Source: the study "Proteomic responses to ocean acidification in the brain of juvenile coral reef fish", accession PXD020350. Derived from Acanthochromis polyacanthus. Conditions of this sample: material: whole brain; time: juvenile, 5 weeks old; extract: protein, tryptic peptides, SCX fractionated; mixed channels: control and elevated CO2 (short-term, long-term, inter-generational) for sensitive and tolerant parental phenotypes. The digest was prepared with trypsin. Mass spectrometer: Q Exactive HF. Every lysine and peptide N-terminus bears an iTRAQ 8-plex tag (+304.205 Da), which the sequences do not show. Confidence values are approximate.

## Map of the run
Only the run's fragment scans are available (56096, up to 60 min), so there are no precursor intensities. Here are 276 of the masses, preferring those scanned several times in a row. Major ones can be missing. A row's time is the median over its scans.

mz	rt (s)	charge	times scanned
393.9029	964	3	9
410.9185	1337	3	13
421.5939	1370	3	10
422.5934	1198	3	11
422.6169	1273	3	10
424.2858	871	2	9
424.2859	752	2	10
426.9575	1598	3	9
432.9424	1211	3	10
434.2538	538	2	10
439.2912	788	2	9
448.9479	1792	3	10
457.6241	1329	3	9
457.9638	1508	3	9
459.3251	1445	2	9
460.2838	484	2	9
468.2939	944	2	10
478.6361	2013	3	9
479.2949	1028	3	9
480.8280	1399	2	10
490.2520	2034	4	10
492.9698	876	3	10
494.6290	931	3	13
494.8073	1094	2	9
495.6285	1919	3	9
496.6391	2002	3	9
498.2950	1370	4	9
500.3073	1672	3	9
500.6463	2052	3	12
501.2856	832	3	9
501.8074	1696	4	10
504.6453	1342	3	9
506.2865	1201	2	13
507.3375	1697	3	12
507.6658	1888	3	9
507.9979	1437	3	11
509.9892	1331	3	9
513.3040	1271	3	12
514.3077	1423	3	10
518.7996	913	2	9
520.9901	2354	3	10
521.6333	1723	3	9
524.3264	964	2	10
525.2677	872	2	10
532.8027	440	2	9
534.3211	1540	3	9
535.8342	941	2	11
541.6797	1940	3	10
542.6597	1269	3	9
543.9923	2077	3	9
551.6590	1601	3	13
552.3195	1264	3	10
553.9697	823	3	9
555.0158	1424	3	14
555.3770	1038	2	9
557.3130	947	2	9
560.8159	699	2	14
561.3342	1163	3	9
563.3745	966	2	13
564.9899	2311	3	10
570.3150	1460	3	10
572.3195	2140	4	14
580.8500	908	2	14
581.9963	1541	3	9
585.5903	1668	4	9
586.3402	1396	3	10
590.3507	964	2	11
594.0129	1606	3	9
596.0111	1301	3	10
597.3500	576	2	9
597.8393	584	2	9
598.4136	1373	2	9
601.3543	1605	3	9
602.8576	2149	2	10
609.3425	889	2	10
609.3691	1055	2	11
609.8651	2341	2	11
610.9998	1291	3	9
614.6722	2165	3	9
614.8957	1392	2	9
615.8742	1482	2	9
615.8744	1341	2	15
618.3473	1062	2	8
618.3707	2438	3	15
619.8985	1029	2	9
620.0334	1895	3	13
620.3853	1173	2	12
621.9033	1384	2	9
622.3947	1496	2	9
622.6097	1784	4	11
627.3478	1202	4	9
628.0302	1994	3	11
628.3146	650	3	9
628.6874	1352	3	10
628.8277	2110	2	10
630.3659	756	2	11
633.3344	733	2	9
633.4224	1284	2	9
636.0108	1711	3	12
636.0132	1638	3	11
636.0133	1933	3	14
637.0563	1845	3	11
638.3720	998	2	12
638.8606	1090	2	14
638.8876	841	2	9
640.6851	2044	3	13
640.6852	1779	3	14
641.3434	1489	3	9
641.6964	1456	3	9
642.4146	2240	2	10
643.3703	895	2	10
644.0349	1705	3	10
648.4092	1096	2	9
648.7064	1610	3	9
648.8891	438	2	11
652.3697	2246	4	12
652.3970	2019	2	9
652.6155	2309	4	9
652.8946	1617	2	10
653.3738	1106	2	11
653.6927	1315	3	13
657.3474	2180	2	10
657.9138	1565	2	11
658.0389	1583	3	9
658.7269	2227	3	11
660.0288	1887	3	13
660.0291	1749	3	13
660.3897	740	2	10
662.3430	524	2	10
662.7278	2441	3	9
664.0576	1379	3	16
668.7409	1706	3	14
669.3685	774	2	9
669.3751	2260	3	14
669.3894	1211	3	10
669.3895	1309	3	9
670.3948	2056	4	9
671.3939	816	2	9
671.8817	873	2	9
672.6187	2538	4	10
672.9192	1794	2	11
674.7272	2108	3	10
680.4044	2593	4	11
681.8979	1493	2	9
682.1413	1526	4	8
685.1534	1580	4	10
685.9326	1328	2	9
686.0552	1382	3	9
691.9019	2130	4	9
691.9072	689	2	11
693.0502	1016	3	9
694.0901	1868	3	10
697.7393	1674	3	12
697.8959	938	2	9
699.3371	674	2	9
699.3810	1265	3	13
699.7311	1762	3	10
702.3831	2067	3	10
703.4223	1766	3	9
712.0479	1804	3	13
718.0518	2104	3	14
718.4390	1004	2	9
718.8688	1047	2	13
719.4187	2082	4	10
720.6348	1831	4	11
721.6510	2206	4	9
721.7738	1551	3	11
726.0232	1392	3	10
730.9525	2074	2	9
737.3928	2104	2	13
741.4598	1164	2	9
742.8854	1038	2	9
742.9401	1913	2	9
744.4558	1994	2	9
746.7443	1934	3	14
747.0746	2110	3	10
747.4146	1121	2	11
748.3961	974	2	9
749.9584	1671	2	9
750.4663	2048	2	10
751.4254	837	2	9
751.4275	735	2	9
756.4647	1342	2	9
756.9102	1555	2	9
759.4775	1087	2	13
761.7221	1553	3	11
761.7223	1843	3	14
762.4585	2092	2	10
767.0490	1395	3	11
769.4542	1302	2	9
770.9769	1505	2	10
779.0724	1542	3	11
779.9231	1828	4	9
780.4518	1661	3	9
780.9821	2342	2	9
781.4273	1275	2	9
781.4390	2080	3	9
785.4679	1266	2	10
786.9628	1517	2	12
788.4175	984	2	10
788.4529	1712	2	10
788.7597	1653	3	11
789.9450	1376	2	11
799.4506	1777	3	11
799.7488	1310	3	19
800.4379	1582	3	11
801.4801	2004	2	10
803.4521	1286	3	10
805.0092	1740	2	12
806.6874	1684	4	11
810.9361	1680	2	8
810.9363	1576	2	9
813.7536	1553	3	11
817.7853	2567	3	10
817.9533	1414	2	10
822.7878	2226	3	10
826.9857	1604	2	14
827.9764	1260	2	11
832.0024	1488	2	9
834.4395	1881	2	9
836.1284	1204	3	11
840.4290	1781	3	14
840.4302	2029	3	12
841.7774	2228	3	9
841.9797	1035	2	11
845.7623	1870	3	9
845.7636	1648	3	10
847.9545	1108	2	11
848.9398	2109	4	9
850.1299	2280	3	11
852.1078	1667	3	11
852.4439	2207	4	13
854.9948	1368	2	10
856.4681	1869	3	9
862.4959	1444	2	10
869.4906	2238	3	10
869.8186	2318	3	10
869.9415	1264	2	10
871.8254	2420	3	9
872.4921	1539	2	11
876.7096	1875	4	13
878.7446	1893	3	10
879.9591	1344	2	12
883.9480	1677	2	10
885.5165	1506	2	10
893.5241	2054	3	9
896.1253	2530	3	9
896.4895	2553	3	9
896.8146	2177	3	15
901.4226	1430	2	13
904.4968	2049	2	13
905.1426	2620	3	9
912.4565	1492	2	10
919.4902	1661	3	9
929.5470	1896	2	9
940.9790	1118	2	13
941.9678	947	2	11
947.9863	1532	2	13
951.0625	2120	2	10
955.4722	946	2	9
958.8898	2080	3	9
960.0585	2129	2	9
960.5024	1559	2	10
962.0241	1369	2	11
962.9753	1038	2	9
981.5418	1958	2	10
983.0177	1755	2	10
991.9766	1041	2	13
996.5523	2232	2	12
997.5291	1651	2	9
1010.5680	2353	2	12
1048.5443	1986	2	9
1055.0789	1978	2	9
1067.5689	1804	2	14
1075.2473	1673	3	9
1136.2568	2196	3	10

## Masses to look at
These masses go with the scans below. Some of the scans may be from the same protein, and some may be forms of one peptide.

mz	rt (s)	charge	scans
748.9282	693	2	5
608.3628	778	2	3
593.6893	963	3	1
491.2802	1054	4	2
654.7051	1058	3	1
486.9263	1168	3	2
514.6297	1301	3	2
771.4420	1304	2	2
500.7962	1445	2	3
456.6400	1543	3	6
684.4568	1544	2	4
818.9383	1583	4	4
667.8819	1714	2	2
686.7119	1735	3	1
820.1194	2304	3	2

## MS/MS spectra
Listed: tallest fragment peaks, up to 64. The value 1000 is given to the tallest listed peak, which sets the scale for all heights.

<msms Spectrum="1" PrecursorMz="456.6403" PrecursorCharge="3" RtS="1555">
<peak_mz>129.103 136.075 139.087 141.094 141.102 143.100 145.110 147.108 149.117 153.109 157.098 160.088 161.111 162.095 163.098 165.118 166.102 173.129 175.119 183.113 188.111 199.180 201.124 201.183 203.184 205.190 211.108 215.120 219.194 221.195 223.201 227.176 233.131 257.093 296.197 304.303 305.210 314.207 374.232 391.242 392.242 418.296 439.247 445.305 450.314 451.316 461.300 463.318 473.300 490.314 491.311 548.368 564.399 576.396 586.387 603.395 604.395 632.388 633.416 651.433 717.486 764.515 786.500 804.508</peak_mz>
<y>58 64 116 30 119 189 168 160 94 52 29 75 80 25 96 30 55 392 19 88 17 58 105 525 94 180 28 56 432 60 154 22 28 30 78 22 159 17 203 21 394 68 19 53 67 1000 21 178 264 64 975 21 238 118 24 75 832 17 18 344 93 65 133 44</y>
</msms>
Sequence: SVLISLK
Confidence: 0.99
Protein: Clathrin light chain (A0A3Q1GTJ2)
Fragment ions: 173.13 is IS-CO internal | 183.11 is IS-H2O internal | 199.18 is LI-CO internal | 201.12 is IS internal | 227.18 is LI internal | 296.20 is LIS-H2O internal | 305.21 is cleaved tag | 314.21 is LIS internal | 392.24 is b(1) | 451.32 is y(1) | 463.32 is a(2) | 473.30 is b(2)-H2O | 491.31 is b(2) | 564.40 is y(2) | 576.40 is a(3) | 586.39 is b(3)-H2O | 604.40 is b(3) | 633.42 is y(3)-H2O | 651.43 is y(3) | 764.52 is y(4) | 786.50 is b(5)-H2O | 804.51 is b(5)

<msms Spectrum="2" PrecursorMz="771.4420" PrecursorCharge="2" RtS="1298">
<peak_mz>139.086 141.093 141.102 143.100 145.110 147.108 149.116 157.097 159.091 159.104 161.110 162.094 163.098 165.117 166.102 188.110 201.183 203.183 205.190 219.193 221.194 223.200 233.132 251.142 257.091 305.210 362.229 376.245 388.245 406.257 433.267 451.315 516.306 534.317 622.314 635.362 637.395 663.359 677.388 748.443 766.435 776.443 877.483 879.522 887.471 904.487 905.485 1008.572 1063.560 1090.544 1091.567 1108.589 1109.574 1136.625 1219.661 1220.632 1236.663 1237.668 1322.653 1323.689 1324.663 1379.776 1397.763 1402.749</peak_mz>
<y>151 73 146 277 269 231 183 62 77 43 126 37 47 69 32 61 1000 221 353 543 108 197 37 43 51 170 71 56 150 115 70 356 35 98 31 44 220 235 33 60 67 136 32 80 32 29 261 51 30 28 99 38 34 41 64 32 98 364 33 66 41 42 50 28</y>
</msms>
Sequence: TQELEWK
Confidence: 0.99
Protein: Clathrin light chain (A0A3Q1GTJ2)
Fragment ions: 159.09 is imm W | 305.21 is cleaved tag | 406.26 is b(1) | 451.32 is y(1) | 516.31 is b(2)-H2O | 534.32 is b(2) | 635.36 is a(3) | 637.40 is y(2) | 663.36 is b(3) | 748.44 is a(4) | 766.44 is y(3) | 776.44 is b(4) | 879.52 is y(4) | 887.47 is b(5)-H2O | 905.49 is b(5) | 1008.57 is y(5) | 1091.57 is b(6) | 1136.63 is y(6)

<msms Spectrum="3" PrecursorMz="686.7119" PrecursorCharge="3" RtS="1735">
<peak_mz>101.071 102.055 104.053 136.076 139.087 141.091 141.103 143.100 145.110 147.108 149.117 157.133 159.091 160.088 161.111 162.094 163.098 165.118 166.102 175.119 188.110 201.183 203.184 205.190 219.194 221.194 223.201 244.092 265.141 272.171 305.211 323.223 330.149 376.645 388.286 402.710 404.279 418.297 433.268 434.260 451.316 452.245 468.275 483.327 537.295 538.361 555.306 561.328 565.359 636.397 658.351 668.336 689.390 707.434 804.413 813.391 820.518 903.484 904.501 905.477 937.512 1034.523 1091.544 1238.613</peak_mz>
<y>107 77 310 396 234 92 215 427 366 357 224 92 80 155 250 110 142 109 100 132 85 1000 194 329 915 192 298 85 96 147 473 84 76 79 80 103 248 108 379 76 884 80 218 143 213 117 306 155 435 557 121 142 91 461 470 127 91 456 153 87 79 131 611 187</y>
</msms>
Sequence: QQQDVMGFLAANK
Confidence: 0.99
Protein: SH3 domain-binding glutamic acid-rich-like protein (A0A3Q1G8D7)
Fragment ions: 101.07 is imm Q | 104.05 is imm M | 305.21 is cleaved tag | 433.27 is b(1) | 451.32 is y(1) | 561.33 is b(2) | 565.36 is y(2) | 636.40 is y(3) | 689.39 is b(3) | 707.43 is y(4) | 804.41 is b(4) | 820.52 is y(5) | 903.48 is b(5) | 1034.52 is b(6) | 1091.54 is b(7) | 1238.61 is b(8)

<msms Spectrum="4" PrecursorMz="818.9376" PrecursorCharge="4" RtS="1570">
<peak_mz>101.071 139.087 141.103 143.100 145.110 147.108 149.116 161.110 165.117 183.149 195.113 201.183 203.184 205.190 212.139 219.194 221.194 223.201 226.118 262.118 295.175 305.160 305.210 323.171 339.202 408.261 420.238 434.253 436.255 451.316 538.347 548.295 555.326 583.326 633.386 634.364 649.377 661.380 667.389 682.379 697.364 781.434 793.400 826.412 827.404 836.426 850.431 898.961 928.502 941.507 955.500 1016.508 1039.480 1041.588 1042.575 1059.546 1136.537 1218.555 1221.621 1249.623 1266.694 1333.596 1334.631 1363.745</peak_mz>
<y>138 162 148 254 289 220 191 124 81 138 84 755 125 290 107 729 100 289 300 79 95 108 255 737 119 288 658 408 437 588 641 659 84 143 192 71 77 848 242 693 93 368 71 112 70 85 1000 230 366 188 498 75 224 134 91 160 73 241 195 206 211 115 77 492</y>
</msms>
Sequence: ENIPEESRPATGNPLPPQIFNESK
Confidence: 0.99
Protein: SH3 domain-binding glutamic acid-rich-like protein (A0A3Q1G8D7)
Fragment ions: 101.07 is imm Q | 195.11 is PP internal | 226.12 is PQ internal | 262.12 is FN internal | 305.21 is cleaved tag | 323.17 is PPQ internal | 339.20 is PQI internal | 434.25 is b(1) | 436.26 is LPPQ internal | 451.32 is y(1) | 538.35 is y(2) | 548.30 is b(2) | 583.33 is PPQIF internal | 633.39 is a(3) | 649.38 is y(3)-H2O | 661.38 is b(3) | 667.39 is y(3) | 682.38 is y(9)++ | 697.36 is PPQIFN internal | 781.43 is y(4) | 793.40 is b(12)++ | 850.43 is b(13)++ | 898.96 is b(14)++ | 928.50 is y(5) | 955.50 is b(15)++ | 1016.51 is b(6) | 1041.59 is y(6) | 1266.69 is y(8) | 1363.75 is y(9)

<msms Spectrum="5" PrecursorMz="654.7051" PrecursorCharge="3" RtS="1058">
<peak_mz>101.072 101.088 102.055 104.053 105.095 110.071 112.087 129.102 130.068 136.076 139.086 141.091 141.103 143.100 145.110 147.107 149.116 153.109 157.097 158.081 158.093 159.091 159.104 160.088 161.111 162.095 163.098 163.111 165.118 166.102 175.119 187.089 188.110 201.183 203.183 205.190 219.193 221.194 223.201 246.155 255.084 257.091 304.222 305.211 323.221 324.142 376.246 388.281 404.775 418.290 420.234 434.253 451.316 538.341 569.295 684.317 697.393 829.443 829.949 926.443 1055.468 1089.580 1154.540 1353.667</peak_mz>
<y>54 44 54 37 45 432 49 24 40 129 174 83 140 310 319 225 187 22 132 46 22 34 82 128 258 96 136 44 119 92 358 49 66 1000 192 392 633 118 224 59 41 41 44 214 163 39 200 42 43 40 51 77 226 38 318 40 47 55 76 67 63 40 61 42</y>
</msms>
Sequence: AKVELEDWHAR
Confidence: 0.99
Protein: Clathrin light chain (A0A3Q1GTJ2)
Fragment ions: 102.06 is imm E | 110.07 is imm H | 112.09 is imm R-NH3 | 158.09 is y(1)-NH3 | 159.09 is imm W | 175.12 is y(1) | 246.16 is y(2) | 305.21 is cleaved tag | 376.25 is b(1) | 404.78 is b(2)++ | 569.30 is y(4) | 684.32 is y(5) | 926.44 is y(7) | 1055.47 is y(8) | 1154.54 is y(9)

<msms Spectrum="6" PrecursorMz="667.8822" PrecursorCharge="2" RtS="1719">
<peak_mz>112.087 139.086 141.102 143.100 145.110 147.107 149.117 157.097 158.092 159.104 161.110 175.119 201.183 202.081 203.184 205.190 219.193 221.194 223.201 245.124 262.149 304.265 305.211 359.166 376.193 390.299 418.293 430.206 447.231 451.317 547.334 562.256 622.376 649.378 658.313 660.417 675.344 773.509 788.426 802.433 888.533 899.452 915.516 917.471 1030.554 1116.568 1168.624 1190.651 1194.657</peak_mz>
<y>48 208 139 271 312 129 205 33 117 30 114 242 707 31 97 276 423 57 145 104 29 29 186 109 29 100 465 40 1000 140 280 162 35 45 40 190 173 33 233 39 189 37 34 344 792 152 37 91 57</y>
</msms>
Sequence: LELLDANSR
Confidence: 0.99
Protein: Clathrin light chain (A0A3Q1GTJ2)
Fragment ions: 112.09 is imm R-NH3 | 158.09 is y(1)-NH3 | 175.12 is y(1) | 202.08 is NS internal | 245.12 is y(2)-NH3 | 262.15 is y(2) | 305.21 is cleaved tag | 359.17 is y(3)-NH3 | 376.19 is y(3) | 390.30 is a(1) | 418.29 is b(1) | 430.21 is y(4)-NH3 | 447.23 is y(4) | 547.33 is b(2) | 562.26 is y(5) | 658.31 is y(6)-NH3 | 660.42 is b(3) | 675.34 is y(6) | 773.51 is b(4) | 788.43 is y(7) | 888.53 is b(5) | 899.45 is y(8)-H2O | 917.47 is y(8)

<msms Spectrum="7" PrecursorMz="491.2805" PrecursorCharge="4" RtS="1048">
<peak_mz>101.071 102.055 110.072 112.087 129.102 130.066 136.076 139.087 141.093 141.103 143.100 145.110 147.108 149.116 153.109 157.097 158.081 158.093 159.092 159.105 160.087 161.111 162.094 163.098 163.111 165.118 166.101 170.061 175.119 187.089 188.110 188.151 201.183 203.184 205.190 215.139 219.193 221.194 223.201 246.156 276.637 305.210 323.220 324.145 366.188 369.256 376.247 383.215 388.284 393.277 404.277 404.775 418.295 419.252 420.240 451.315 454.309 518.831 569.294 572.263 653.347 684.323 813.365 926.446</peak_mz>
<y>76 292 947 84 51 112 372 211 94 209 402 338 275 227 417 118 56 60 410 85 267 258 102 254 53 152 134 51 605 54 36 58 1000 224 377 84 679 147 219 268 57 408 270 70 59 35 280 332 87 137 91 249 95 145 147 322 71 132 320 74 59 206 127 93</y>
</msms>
Same neutral mass as scan 5, at another charge and at about the same time. Recurring here: that scan's b(1), b(2)++, y(1), y(2), y(4), y(5) and y(7).
Sequence: AKVELEDWHAR
Confidence: 0.99
Protein: Clathrin light chain (A0A3Q1GTJ2)
Fragment ions: 102.06 is imm E | 110.07 is imm H | 112.09 is imm R-NH3 | 158.09 is y(1)-NH3 | 159.09 is imm W | 175.12 is y(1) | 246.16 is y(2) | 276.64 is y(4)-NH3++ | 305.21 is cleaved tag | 366.19 is y(3)-NH3 | 376.25 is b(1) | 383.22 is y(3) | 404.78 is b(2)++ | 454.31 is b(3)++ | 518.83 is b(4)++ | 569.29 is y(4) | 684.32 is y(5) | 813.37 is y(6) | 926.45 is y(7)

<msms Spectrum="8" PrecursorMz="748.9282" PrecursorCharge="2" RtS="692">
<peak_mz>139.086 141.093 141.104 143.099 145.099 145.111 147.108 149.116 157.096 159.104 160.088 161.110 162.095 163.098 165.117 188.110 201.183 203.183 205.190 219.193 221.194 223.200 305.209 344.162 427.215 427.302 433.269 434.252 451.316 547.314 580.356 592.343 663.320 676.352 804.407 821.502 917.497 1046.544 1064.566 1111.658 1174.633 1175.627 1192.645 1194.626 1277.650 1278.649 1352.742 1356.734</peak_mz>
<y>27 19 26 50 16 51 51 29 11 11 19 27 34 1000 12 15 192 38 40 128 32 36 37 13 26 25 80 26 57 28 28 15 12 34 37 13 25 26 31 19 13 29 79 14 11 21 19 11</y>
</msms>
Sequence: QNEQLEK
Confidence: 0.90
Protein: Clathrin light chain (A0A3Q1GTJ2)
Fragment ions: 305.21 is cleaved tag | 433.27 is b(1) | 451.32 is y(1) | 547.31 is b(2) | 580.36 is y(2) | 676.35 is b(3) | 804.41 is b(4) | 821.50 is y(4) | 917.50 is b(5) | 1046.54 is b(6)

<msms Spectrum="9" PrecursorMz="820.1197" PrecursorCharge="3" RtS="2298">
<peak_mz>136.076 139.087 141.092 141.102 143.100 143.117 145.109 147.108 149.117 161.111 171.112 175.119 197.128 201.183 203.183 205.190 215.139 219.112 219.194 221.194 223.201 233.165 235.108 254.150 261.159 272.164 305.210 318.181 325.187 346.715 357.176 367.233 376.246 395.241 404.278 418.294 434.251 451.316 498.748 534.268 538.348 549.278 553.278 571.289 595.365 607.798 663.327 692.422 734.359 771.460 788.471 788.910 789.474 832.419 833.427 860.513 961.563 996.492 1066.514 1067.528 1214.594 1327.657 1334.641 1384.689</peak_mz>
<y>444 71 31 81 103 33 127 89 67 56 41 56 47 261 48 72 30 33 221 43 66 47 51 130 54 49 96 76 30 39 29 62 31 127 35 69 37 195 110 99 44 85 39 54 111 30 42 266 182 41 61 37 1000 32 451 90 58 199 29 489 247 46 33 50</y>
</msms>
Sequence: EDNAVYAFLGLTAPPGSK
Confidence: 0.99
Protein: SH3 domain-binding glutamic acid-rich-like protein (A0A3Q1G8D7)
Fragment ions: 136.08 is imm Y | 143.12 is AV-CO internal | 171.11 is AV internal | 197.13 is LT-H2O internal | 215.14 is LT internal | 219.11 is AF internal | 233.17 is FL-CO internal | 235.11 is YA internal | 261.16 is FL internal | 305.21 is cleaved tag | 318.18 is FLG internal | 346.72 is y(4)++ | 395.24 is y(5)++ | 434.25 is b(1) | 451.32 is y(1) | 538.35 is y(2) | 549.28 is b(2) | 595.37 is y(3) | 663.33 is b(3) | 692.42 is y(4) | 734.36 is b(4) | 771.46 is y(5)-H2O | 789.47 is y(5) | 833.43 is b(5) | 860.51 is y(6) | 961.56 is y(7) | 996.49 is b(6) | 1067.53 is b(7) | 1214.59 is b(8) | 1384.69 is b(10)

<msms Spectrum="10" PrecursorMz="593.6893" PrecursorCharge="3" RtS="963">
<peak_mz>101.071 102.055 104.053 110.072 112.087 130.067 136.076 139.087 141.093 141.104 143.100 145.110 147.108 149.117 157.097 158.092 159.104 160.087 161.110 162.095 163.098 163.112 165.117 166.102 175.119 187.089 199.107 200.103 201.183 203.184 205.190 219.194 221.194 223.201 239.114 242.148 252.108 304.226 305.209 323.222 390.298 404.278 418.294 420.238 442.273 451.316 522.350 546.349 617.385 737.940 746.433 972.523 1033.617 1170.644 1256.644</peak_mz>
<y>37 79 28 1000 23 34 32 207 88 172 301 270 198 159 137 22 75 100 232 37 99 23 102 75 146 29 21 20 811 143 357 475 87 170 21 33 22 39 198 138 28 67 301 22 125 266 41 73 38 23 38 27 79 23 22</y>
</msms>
Sequence: LQAEPESLRK
Confidence: 0.90
Protein: Clathrin light chain (A0A3Q1GTJ2)
Fragment ions: 101.07 is imm Q | 102.06 is imm E | 112.09 is imm R-NH3 | 305.21 is cleaved tag | 390.30 is a(1) | 404.28 is y(4)++ | 418.29 is b(1) | 451.32 is y(1) | 546.35 is b(2) | 617.39 is b(3) | 746.43 is b(4) | 972.52 is b(6) | 1033.62 is y(6)

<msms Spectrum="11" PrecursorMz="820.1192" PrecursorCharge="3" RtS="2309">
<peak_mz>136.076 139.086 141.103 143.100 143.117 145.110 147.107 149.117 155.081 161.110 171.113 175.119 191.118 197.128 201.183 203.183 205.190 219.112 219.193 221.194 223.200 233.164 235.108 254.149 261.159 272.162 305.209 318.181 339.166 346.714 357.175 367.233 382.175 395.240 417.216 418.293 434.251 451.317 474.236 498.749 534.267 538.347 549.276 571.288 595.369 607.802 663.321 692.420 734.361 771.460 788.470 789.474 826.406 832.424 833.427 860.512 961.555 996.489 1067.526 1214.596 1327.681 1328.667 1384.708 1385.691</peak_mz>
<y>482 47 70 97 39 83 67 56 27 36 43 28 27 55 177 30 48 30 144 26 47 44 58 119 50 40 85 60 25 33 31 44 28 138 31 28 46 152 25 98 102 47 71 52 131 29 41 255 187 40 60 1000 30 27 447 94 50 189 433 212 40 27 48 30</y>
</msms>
The same precursor as scan 9 and at about the same time. Shared peaks include that scan's y(2), y(3), y(4), y(4)++, y(5), y(5)++, y(6) and y(7).
Sequence: EDNAVYAFLGLTAPPGSK
Confidence: 0.99
Protein: SH3 domain-binding glutamic acid-rich-like protein (A0A3Q1G8D7)
Fragment ions: 136.08 is imm Y | 143.12 is AV-CO internal | 155.08 is PG internal | 171.11 is AV internal | 191.12 is AF-CO internal | 219.11 is AF internal | 233.16 is FL-CO internal | 235.11 is YA internal | 261.16 is FL internal | 305.21 is cleaved tag | 318.18 is FLG internal | 339.17 is PPGS internal | 346.71 is y(4)++ | 382.18 is YAF internal | 395.24 is y(5)++ | 434.25 is b(1) | 451.32 is y(1) | 538.35 is y(2) | 549.28 is b(2) | 595.37 is y(3) | 663.32 is b(3) | 692.42 is y(4) | 734.36 is b(4) | 771.46 is y(5)-H2O | 789.47 is y(5) | 833.43 is b(5) | 860.51 is y(6) | 961.56 is y(7) | 996.49 is b(6) | 1067.53 is b(7) | 1214.60 is b(8) | 1327.68 is b(9) | 1384.71 is b(10)

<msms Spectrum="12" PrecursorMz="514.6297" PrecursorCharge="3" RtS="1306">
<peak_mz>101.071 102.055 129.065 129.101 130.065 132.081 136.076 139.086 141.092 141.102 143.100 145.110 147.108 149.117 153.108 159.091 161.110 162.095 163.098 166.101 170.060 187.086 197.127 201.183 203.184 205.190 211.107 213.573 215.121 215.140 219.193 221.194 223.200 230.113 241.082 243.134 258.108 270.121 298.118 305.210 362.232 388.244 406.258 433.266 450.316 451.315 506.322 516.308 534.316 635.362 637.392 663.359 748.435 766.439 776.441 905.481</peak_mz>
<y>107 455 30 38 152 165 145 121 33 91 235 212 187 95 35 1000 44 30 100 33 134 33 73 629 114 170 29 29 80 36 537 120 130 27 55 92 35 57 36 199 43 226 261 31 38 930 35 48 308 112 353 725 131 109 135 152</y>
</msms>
Same neutral mass as scan 2, in a different charge state and at about the same time. The peaks in common include scan 2's b(1), b(2), b(3), b(4), b(5), y(1), y(2) and y(3).
Sequence: TQELEWK
Confidence: 0.99
Protein: Clathrin light chain (A0A3Q1GTJ2)
Fragment ions: 101.07 is imm Q | 102.06 is imm E | 159.09 is imm W | 230.11 is QE-CO internal | 243.13 is EL internal | 258.11 is QE internal | 305.21 is cleaved tag | 406.26 is b(1) | 451.32 is y(1) | 506.32 is a(2) | 516.31 is b(2)-H2O | 534.32 is b(2) | 635.36 is a(3) | 637.39 is y(2) | 663.36 is b(3) | 766.44 is y(3) | 776.44 is b(4) | 905.48 is b(5)

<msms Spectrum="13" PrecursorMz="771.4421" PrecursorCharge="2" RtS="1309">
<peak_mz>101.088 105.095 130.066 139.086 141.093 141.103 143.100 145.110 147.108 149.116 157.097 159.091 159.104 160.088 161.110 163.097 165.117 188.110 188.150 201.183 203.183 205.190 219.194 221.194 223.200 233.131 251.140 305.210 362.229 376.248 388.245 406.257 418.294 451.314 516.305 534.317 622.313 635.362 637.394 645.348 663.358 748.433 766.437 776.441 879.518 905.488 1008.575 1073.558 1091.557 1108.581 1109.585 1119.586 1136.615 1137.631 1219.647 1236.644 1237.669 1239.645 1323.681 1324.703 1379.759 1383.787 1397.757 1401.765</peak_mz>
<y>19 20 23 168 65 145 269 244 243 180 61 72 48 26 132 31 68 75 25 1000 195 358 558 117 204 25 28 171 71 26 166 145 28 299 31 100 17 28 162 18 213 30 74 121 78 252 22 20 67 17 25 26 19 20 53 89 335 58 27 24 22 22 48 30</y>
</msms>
Same precursor as scan 2 and at about the same time. Shared peaks include that scan's b(5), b(6), y(1), y(2), y(3), y(4), y(5) and y(6).
Sequence: TQELEWK
Confidence: 0.99
Protein: Clathrin light chain (A0A3Q1GTJ2)
Fragment ions: 159.09 is imm W | 305.21 is cleaved tag | 406.26 is b(1) | 451.31 is y(1) | 516.31 is b(2)-H2O | 534.32 is b(2) | 635.36 is a(3) | 637.39 is y(2) | 645.35 is b(3)-H2O | 663.36 is b(3) | 748.43 is y(3)-H2O | 766.44 is y(3) | 776.44 is b(4) | 879.52 is y(4) | 905.49 is b(5) | 1008.58 is y(5) | 1073.56 is b(6)-H2O | 1091.56 is b(6) | 1119.59 is y(6)-NH3 | 1136.62 is y(6)

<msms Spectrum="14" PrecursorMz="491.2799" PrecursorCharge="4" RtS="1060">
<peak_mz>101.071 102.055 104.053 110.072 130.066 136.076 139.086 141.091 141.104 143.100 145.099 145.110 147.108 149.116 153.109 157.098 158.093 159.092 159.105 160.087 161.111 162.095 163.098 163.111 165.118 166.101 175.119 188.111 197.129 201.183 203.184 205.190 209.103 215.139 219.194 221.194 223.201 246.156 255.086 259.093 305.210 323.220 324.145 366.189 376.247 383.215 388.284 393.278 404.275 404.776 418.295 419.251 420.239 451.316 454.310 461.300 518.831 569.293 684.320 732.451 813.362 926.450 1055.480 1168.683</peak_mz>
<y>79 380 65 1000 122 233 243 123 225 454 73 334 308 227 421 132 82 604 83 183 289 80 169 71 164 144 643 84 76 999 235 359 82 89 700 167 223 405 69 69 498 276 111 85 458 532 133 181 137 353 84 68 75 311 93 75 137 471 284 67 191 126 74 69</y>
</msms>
The same precursor as scan 7 and at about the same time. Shared peaks include that scan's b(4)++, y(1), y(2), y(3), y(4), y(5), y(6) and y(7).
Sequence: AKVELEDWHAR
Confidence: 0.99
Protein: Clathrin light chain (A0A3Q1GTJ2)
Fragment ions: 102.06 is imm E | 110.07 is imm H | 158.09 is y(1)-NH3 | 159.09 is imm W | 175.12 is y(1) | 246.16 is y(2) | 305.21 is cleaved tag | 366.19 is y(3)-NH3 | 376.25 is b(1) | 383.22 is y(3) | 404.78 is b(2)++ | 454.31 is b(3)++ | 518.83 is b(4)++ | 569.29 is y(4) | 684.32 is y(5) | 813.36 is y(6) | 926.45 is y(7) | 1055.48 is y(8)

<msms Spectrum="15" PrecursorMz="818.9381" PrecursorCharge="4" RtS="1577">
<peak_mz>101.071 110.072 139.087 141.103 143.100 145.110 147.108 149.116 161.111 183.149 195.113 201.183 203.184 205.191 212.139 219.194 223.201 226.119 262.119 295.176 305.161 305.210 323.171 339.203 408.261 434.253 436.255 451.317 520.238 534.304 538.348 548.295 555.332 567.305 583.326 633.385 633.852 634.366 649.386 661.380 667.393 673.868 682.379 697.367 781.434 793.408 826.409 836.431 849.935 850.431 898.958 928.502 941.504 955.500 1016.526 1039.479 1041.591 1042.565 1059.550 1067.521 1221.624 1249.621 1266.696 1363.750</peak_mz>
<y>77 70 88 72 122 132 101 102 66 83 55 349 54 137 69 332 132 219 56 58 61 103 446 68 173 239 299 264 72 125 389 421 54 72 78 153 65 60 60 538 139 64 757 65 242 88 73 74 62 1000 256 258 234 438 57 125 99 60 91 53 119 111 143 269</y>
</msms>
Same precursor as scan 4 and at about the same time. Recurring here: that scan's y(2), y(3), y(4), y(5), y(6), y(8), y(9) and y(9)++.
Sequence: ENIPEESRPATGNPLPPQIFNESK
Confidence: 0.99
Protein: SH3 domain-binding glutamic acid-rich-like protein (A0A3Q1G8D7)
Fragment ions: 101.07 is imm Q | 195.11 is PP internal | 226.12 is PQ internal | 262.12 is FN internal | 305.21 is cleaved tag | 323.17 is PPQ internal | 339.20 is PQI internal | 434.25 is b(1) | 436.26 is LPPQ internal | 451.32 is y(1) | 538.35 is y(2) | 548.30 is b(2) | 583.33 is PPQIF internal | 633.39 is a(3) | 633.85 is y(8)++ | 649.39 is y(3)-H2O | 661.38 is b(3) | 667.39 is y(3) | 673.87 is y(9)-NH3++ | 682.38 is y(9)++ | 697.37 is PPQIFN internal | 781.43 is y(4) | 793.41 is b(12)++ | 850.43 is b(13)++ | 898.96 is b(14)++ | 928.50 is y(5) | 955.50 is b(15)++ | 1016.53 is b(6) | 1041.59 is y(6) | 1266.70 is y(8) | 1363.75 is y(9)

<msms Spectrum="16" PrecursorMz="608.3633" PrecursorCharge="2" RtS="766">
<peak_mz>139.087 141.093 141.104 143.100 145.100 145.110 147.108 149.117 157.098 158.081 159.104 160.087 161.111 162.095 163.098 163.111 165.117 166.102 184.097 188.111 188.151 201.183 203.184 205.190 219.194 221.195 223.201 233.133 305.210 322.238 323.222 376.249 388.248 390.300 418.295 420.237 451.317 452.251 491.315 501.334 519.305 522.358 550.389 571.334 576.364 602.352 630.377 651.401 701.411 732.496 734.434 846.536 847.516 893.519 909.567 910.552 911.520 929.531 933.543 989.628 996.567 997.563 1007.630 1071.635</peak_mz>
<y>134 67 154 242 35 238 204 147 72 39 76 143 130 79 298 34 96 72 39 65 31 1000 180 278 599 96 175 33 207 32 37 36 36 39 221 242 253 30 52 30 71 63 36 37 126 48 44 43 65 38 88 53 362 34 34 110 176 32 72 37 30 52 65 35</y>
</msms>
Sequence: not identified

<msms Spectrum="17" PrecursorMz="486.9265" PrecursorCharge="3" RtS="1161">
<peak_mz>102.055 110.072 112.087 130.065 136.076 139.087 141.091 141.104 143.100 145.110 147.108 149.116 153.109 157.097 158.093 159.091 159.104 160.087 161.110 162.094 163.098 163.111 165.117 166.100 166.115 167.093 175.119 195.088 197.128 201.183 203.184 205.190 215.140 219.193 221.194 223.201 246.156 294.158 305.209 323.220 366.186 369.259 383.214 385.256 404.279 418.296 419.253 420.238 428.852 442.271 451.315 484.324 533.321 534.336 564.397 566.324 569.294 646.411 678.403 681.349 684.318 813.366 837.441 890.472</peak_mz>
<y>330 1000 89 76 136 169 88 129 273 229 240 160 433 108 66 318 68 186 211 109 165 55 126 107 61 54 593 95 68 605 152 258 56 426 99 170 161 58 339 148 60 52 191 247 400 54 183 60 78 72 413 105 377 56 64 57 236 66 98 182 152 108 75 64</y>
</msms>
Against scan 14, the neutral mass is about 503.33 Da lighter. The peaks in common include scan 14's y(1), y(2), y(3), y(4), y(5) and y(6).
Sequence: VELEDWHAR
Confidence: 0.99
Protein: Clathrin light chain (A0A3Q1GTJ2)
Fragment ions: 102.06 is imm E | 110.07 is imm H | 112.09 is imm R-NH3 | 158.09 is y(1)-NH3 | 159.09 is imm W | 175.12 is y(1) | 246.16 is y(2) | 305.21 is cleaved tag | 366.19 is y(3)-NH3 | 383.21 is y(3) | 404.28 is b(1) | 533.32 is b(2) | 569.29 is y(4) | 646.41 is b(3) | 684.32 is y(5) | 813.37 is y(6) | 890.47 is b(5)

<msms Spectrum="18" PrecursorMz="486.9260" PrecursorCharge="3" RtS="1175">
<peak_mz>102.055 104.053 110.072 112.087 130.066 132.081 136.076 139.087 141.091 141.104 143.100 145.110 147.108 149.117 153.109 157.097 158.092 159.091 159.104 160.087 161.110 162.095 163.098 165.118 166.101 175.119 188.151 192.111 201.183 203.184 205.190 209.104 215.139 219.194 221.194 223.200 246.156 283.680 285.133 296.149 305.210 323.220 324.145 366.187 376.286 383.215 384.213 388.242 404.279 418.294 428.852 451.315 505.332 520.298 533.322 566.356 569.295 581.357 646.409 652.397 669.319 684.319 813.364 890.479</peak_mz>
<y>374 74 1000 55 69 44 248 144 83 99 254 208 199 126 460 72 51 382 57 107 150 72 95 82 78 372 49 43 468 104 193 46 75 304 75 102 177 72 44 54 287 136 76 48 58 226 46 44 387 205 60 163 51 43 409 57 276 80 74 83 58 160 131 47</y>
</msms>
The same precursor as scan 17 and at about the same time. The peaks in common include that scan's b(3), b(5), y(1), y(2), y(3), y(4), y(5) and y(6).
Sequence: VELEDWHAR
Confidence: 0.99
Protein: Clathrin light chain (A0A3Q1GTJ2)
Fragment ions: 102.06 is imm E | 110.07 is imm H | 112.09 is imm R-NH3 | 158.09 is y(1)-NH3 | 159.09 is imm W | 175.12 is y(1) | 192.11 is y(3)++ | 246.16 is y(2) | 305.21 is cleaved tag | 366.19 is y(3)-NH3 | 376.29 is a(1) | 383.22 is y(3) | 404.28 is b(1) | 505.33 is a(2) | 533.32 is b(2) | 569.30 is y(4) | 646.41 is b(3) | 684.32 is y(5) | 813.36 is y(6) | 890.48 is b(5)

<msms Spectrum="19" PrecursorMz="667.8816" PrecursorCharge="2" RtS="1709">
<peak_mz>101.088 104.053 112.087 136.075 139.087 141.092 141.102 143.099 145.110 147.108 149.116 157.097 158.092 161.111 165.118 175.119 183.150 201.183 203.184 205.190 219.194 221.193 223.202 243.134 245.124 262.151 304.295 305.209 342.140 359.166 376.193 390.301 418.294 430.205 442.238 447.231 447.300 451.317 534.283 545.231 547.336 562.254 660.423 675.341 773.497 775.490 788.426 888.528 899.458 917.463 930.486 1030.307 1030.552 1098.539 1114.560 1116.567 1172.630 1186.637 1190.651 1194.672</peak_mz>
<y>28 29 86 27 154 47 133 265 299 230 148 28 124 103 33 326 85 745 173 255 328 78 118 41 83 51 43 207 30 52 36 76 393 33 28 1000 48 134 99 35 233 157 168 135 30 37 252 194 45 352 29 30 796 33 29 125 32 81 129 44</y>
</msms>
Same precursor as scan 6 and at about the same time. Shared peaks include scan 6's y(1), y(2), y(3), y(4), y(5), y(6), y(7) and y(8).
Sequence: LELLDANSR
Confidence: 0.99
Protein: Clathrin light chain (A0A3Q1GTJ2)
Fragment ions: 112.09 is imm R-NH3 | 158.09 is y(1)-NH3 | 175.12 is y(1) | 243.13 is EL internal | 245.12 is y(2)-NH3 | 262.15 is y(2) | 305.21 is cleaved tag | 359.17 is y(3)-NH3 | 376.19 is y(3) | 390.30 is a(1) | 418.29 is b(1) | 430.21 is y(4)-NH3 | 447.23 is y(4) | 545.23 is y(5)-NH3 | 547.34 is b(2) | 562.25 is y(5) | 660.42 is b(3) | 675.34 is y(6) | 773.50 is b(4) | 788.43 is y(7) | 888.53 is b(5) | 899.46 is y(8)-H2O | 917.46 is y(8)

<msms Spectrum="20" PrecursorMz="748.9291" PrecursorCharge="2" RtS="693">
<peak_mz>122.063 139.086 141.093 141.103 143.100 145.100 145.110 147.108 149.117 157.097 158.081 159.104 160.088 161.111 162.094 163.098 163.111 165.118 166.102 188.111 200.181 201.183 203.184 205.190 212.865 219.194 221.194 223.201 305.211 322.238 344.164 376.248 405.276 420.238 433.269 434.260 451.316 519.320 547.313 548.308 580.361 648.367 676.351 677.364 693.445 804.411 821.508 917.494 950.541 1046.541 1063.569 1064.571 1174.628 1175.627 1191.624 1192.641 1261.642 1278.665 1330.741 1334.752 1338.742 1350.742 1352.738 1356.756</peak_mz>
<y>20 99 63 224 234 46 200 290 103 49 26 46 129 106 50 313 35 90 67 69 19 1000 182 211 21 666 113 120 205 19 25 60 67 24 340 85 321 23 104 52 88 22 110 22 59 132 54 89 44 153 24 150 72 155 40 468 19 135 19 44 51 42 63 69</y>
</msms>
The same precursor as scan 8 and at about the same time. Recurring here: scan 8's b(2), b(3), b(4), b(5), b(6), y(1), y(2) and y(4).
Sequence: QNEQLEK
Confidence: 0.99
Protein: Clathrin light chain (A0A3Q1GTJ2)
Fragment ions: 305.21 is cleaved tag | 405.28 is a(1) | 433.27 is b(1) | 451.32 is y(1) | 519.32 is a(2) | 547.31 is b(2) | 580.36 is y(2) | 648.37 is a(3) | 676.35 is b(3) | 693.45 is y(3) | 804.41 is b(4) | 821.51 is y(4) | 917.49 is b(5) | 950.54 is y(5) | 1046.54 is b(6) | 1064.57 is y(6)

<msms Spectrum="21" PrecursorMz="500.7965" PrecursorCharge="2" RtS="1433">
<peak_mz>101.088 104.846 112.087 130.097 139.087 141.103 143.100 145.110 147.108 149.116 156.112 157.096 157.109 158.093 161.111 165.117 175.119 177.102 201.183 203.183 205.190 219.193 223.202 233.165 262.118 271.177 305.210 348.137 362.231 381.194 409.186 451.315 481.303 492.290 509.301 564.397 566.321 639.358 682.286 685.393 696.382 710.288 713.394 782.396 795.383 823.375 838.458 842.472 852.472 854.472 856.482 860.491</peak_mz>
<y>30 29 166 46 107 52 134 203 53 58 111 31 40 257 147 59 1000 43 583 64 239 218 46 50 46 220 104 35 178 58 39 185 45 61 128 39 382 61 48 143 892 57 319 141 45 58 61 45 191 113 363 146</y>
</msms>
Sequence: unknown

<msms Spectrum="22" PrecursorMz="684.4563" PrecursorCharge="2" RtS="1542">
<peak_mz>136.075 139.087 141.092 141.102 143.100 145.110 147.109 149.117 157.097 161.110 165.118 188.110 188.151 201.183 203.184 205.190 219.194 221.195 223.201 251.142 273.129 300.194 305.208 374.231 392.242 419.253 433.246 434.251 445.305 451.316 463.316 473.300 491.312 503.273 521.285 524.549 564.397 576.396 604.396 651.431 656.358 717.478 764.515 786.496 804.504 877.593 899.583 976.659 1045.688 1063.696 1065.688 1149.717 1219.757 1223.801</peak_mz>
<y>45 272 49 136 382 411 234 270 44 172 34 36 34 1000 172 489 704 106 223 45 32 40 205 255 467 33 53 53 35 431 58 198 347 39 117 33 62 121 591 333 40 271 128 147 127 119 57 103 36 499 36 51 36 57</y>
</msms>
Same neutral mass as scan 1, at another charge and at about the same time. The peaks in common include that scan's b(1), b(2), b(3), b(5), y(1), y(2), y(3) and y(4).
Sequence: SVLISLK
Confidence: 0.99
Protein: Clathrin light chain (A0A3Q1GTJ2)
Fragment ions: 392.24 is b(1) | 451.32 is y(1) | 463.32 is a(2) | 473.30 is b(2)-H2O | 491.31 is b(2) | 564.40 is y(2) | 576.40 is a(3) | 604.40 is b(3) | 651.43 is y(3) | 717.48 is b(4) | 764.52 is y(4) | 786.50 is b(5)-H2O | 804.50 is b(5) | 877.59 is y(5) | 899.58 is b(6)-H2O | 976.66 is y(6)

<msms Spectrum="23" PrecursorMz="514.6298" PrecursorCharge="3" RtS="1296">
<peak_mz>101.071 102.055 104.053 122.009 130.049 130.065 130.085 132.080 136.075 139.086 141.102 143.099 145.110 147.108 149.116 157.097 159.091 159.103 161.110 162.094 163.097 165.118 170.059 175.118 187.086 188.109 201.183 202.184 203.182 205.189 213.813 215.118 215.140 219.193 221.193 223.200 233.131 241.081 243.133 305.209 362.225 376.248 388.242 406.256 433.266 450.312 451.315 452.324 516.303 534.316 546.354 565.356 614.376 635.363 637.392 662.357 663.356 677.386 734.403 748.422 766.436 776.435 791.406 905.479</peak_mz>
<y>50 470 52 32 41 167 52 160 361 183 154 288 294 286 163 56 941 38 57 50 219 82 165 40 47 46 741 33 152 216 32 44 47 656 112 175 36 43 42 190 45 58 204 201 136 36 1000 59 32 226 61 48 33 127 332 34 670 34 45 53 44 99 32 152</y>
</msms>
Same precursor as scan 12 and at about the same time. Shared peaks include that scan's b(1), b(2), b(3), b(4), b(5), y(1), y(2) and y(3).
Sequence: TQELEWK
Confidence: 0.99
Protein: Clathrin light chain (A0A3Q1GTJ2)
Fragment ions: 101.07 is imm Q | 102.06 is imm E | 159.09 is imm W | 305.21 is cleaved tag | 406.26 is b(1) | 451.32 is y(1) | 516.30 is b(2)-H2O | 534.32 is b(2) | 635.36 is a(3) | 637.39 is y(2) | 663.36 is b(3) | 748.42 is y(3)-H2O | 766.44 is y(3) | 776.44 is b(4) | 905.48 is b(5)

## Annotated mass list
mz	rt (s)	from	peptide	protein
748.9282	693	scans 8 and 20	QNEQLEK	Clathrin light chain (A0A3Q1GTJ2)
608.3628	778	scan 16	no label	-
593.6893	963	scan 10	LQAEPESLRK	Clathrin light chain (A0A3Q1GTJ2)
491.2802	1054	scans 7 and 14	AKVELEDWHAR	Clathrin light chain (A0A3Q1GTJ2)
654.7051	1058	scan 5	AKVELEDWHAR	Clathrin light chain (A0A3Q1GTJ2)
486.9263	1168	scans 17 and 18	VELEDWHAR	Clathrin light chain (A0A3Q1GTJ2)
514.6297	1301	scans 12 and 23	TQELEWK	Clathrin light chain (A0A3Q1GTJ2)
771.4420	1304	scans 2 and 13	TQELEWK	Clathrin light chain (A0A3Q1GTJ2)
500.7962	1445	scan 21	no label	-
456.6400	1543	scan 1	SVLISLK	Clathrin light chain (A0A3Q1GTJ2)
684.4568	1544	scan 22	SVLISLK	Clathrin light chain (A0A3Q1GTJ2)
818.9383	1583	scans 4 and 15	ENIPEESRPATGNPLPPQIFNESK	SH3 domain-binding glutamic acid-rich-like protein (A0A3Q1G8D7)
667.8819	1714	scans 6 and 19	LELLDANSR	Clathrin light chain (A0A3Q1GTJ2)
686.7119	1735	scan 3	QQQDVMGFLAANK	SH3 domain-binding glutamic acid-rich-like protein (A0A3Q1G8D7)
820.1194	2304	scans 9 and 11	EDNAVYAFLGLTAPPGSK	SH3 domain-binding glutamic acid-rich-like protein (A0A3Q1G8D7)

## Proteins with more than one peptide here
- Scans 1, 2, 5, 6, 7, 8, 10, 12, 13, 14, 17, 18, 19, 20, 22 and 23: 7 peptides of Clathrin light chain (A0A3Q1GTJ2). These scans cover residues 87-96, 105-120, 123-140 and 220-226 of its 232 residues.
- Scans 3, 4, 9, 11 and 15: 3 peptides of SH3 domain-binding glutamic acid-rich-like protein (A0A3Q1G8D7). These scans cover residues 19-31, 51-74 and 87-104 of its 107 residues.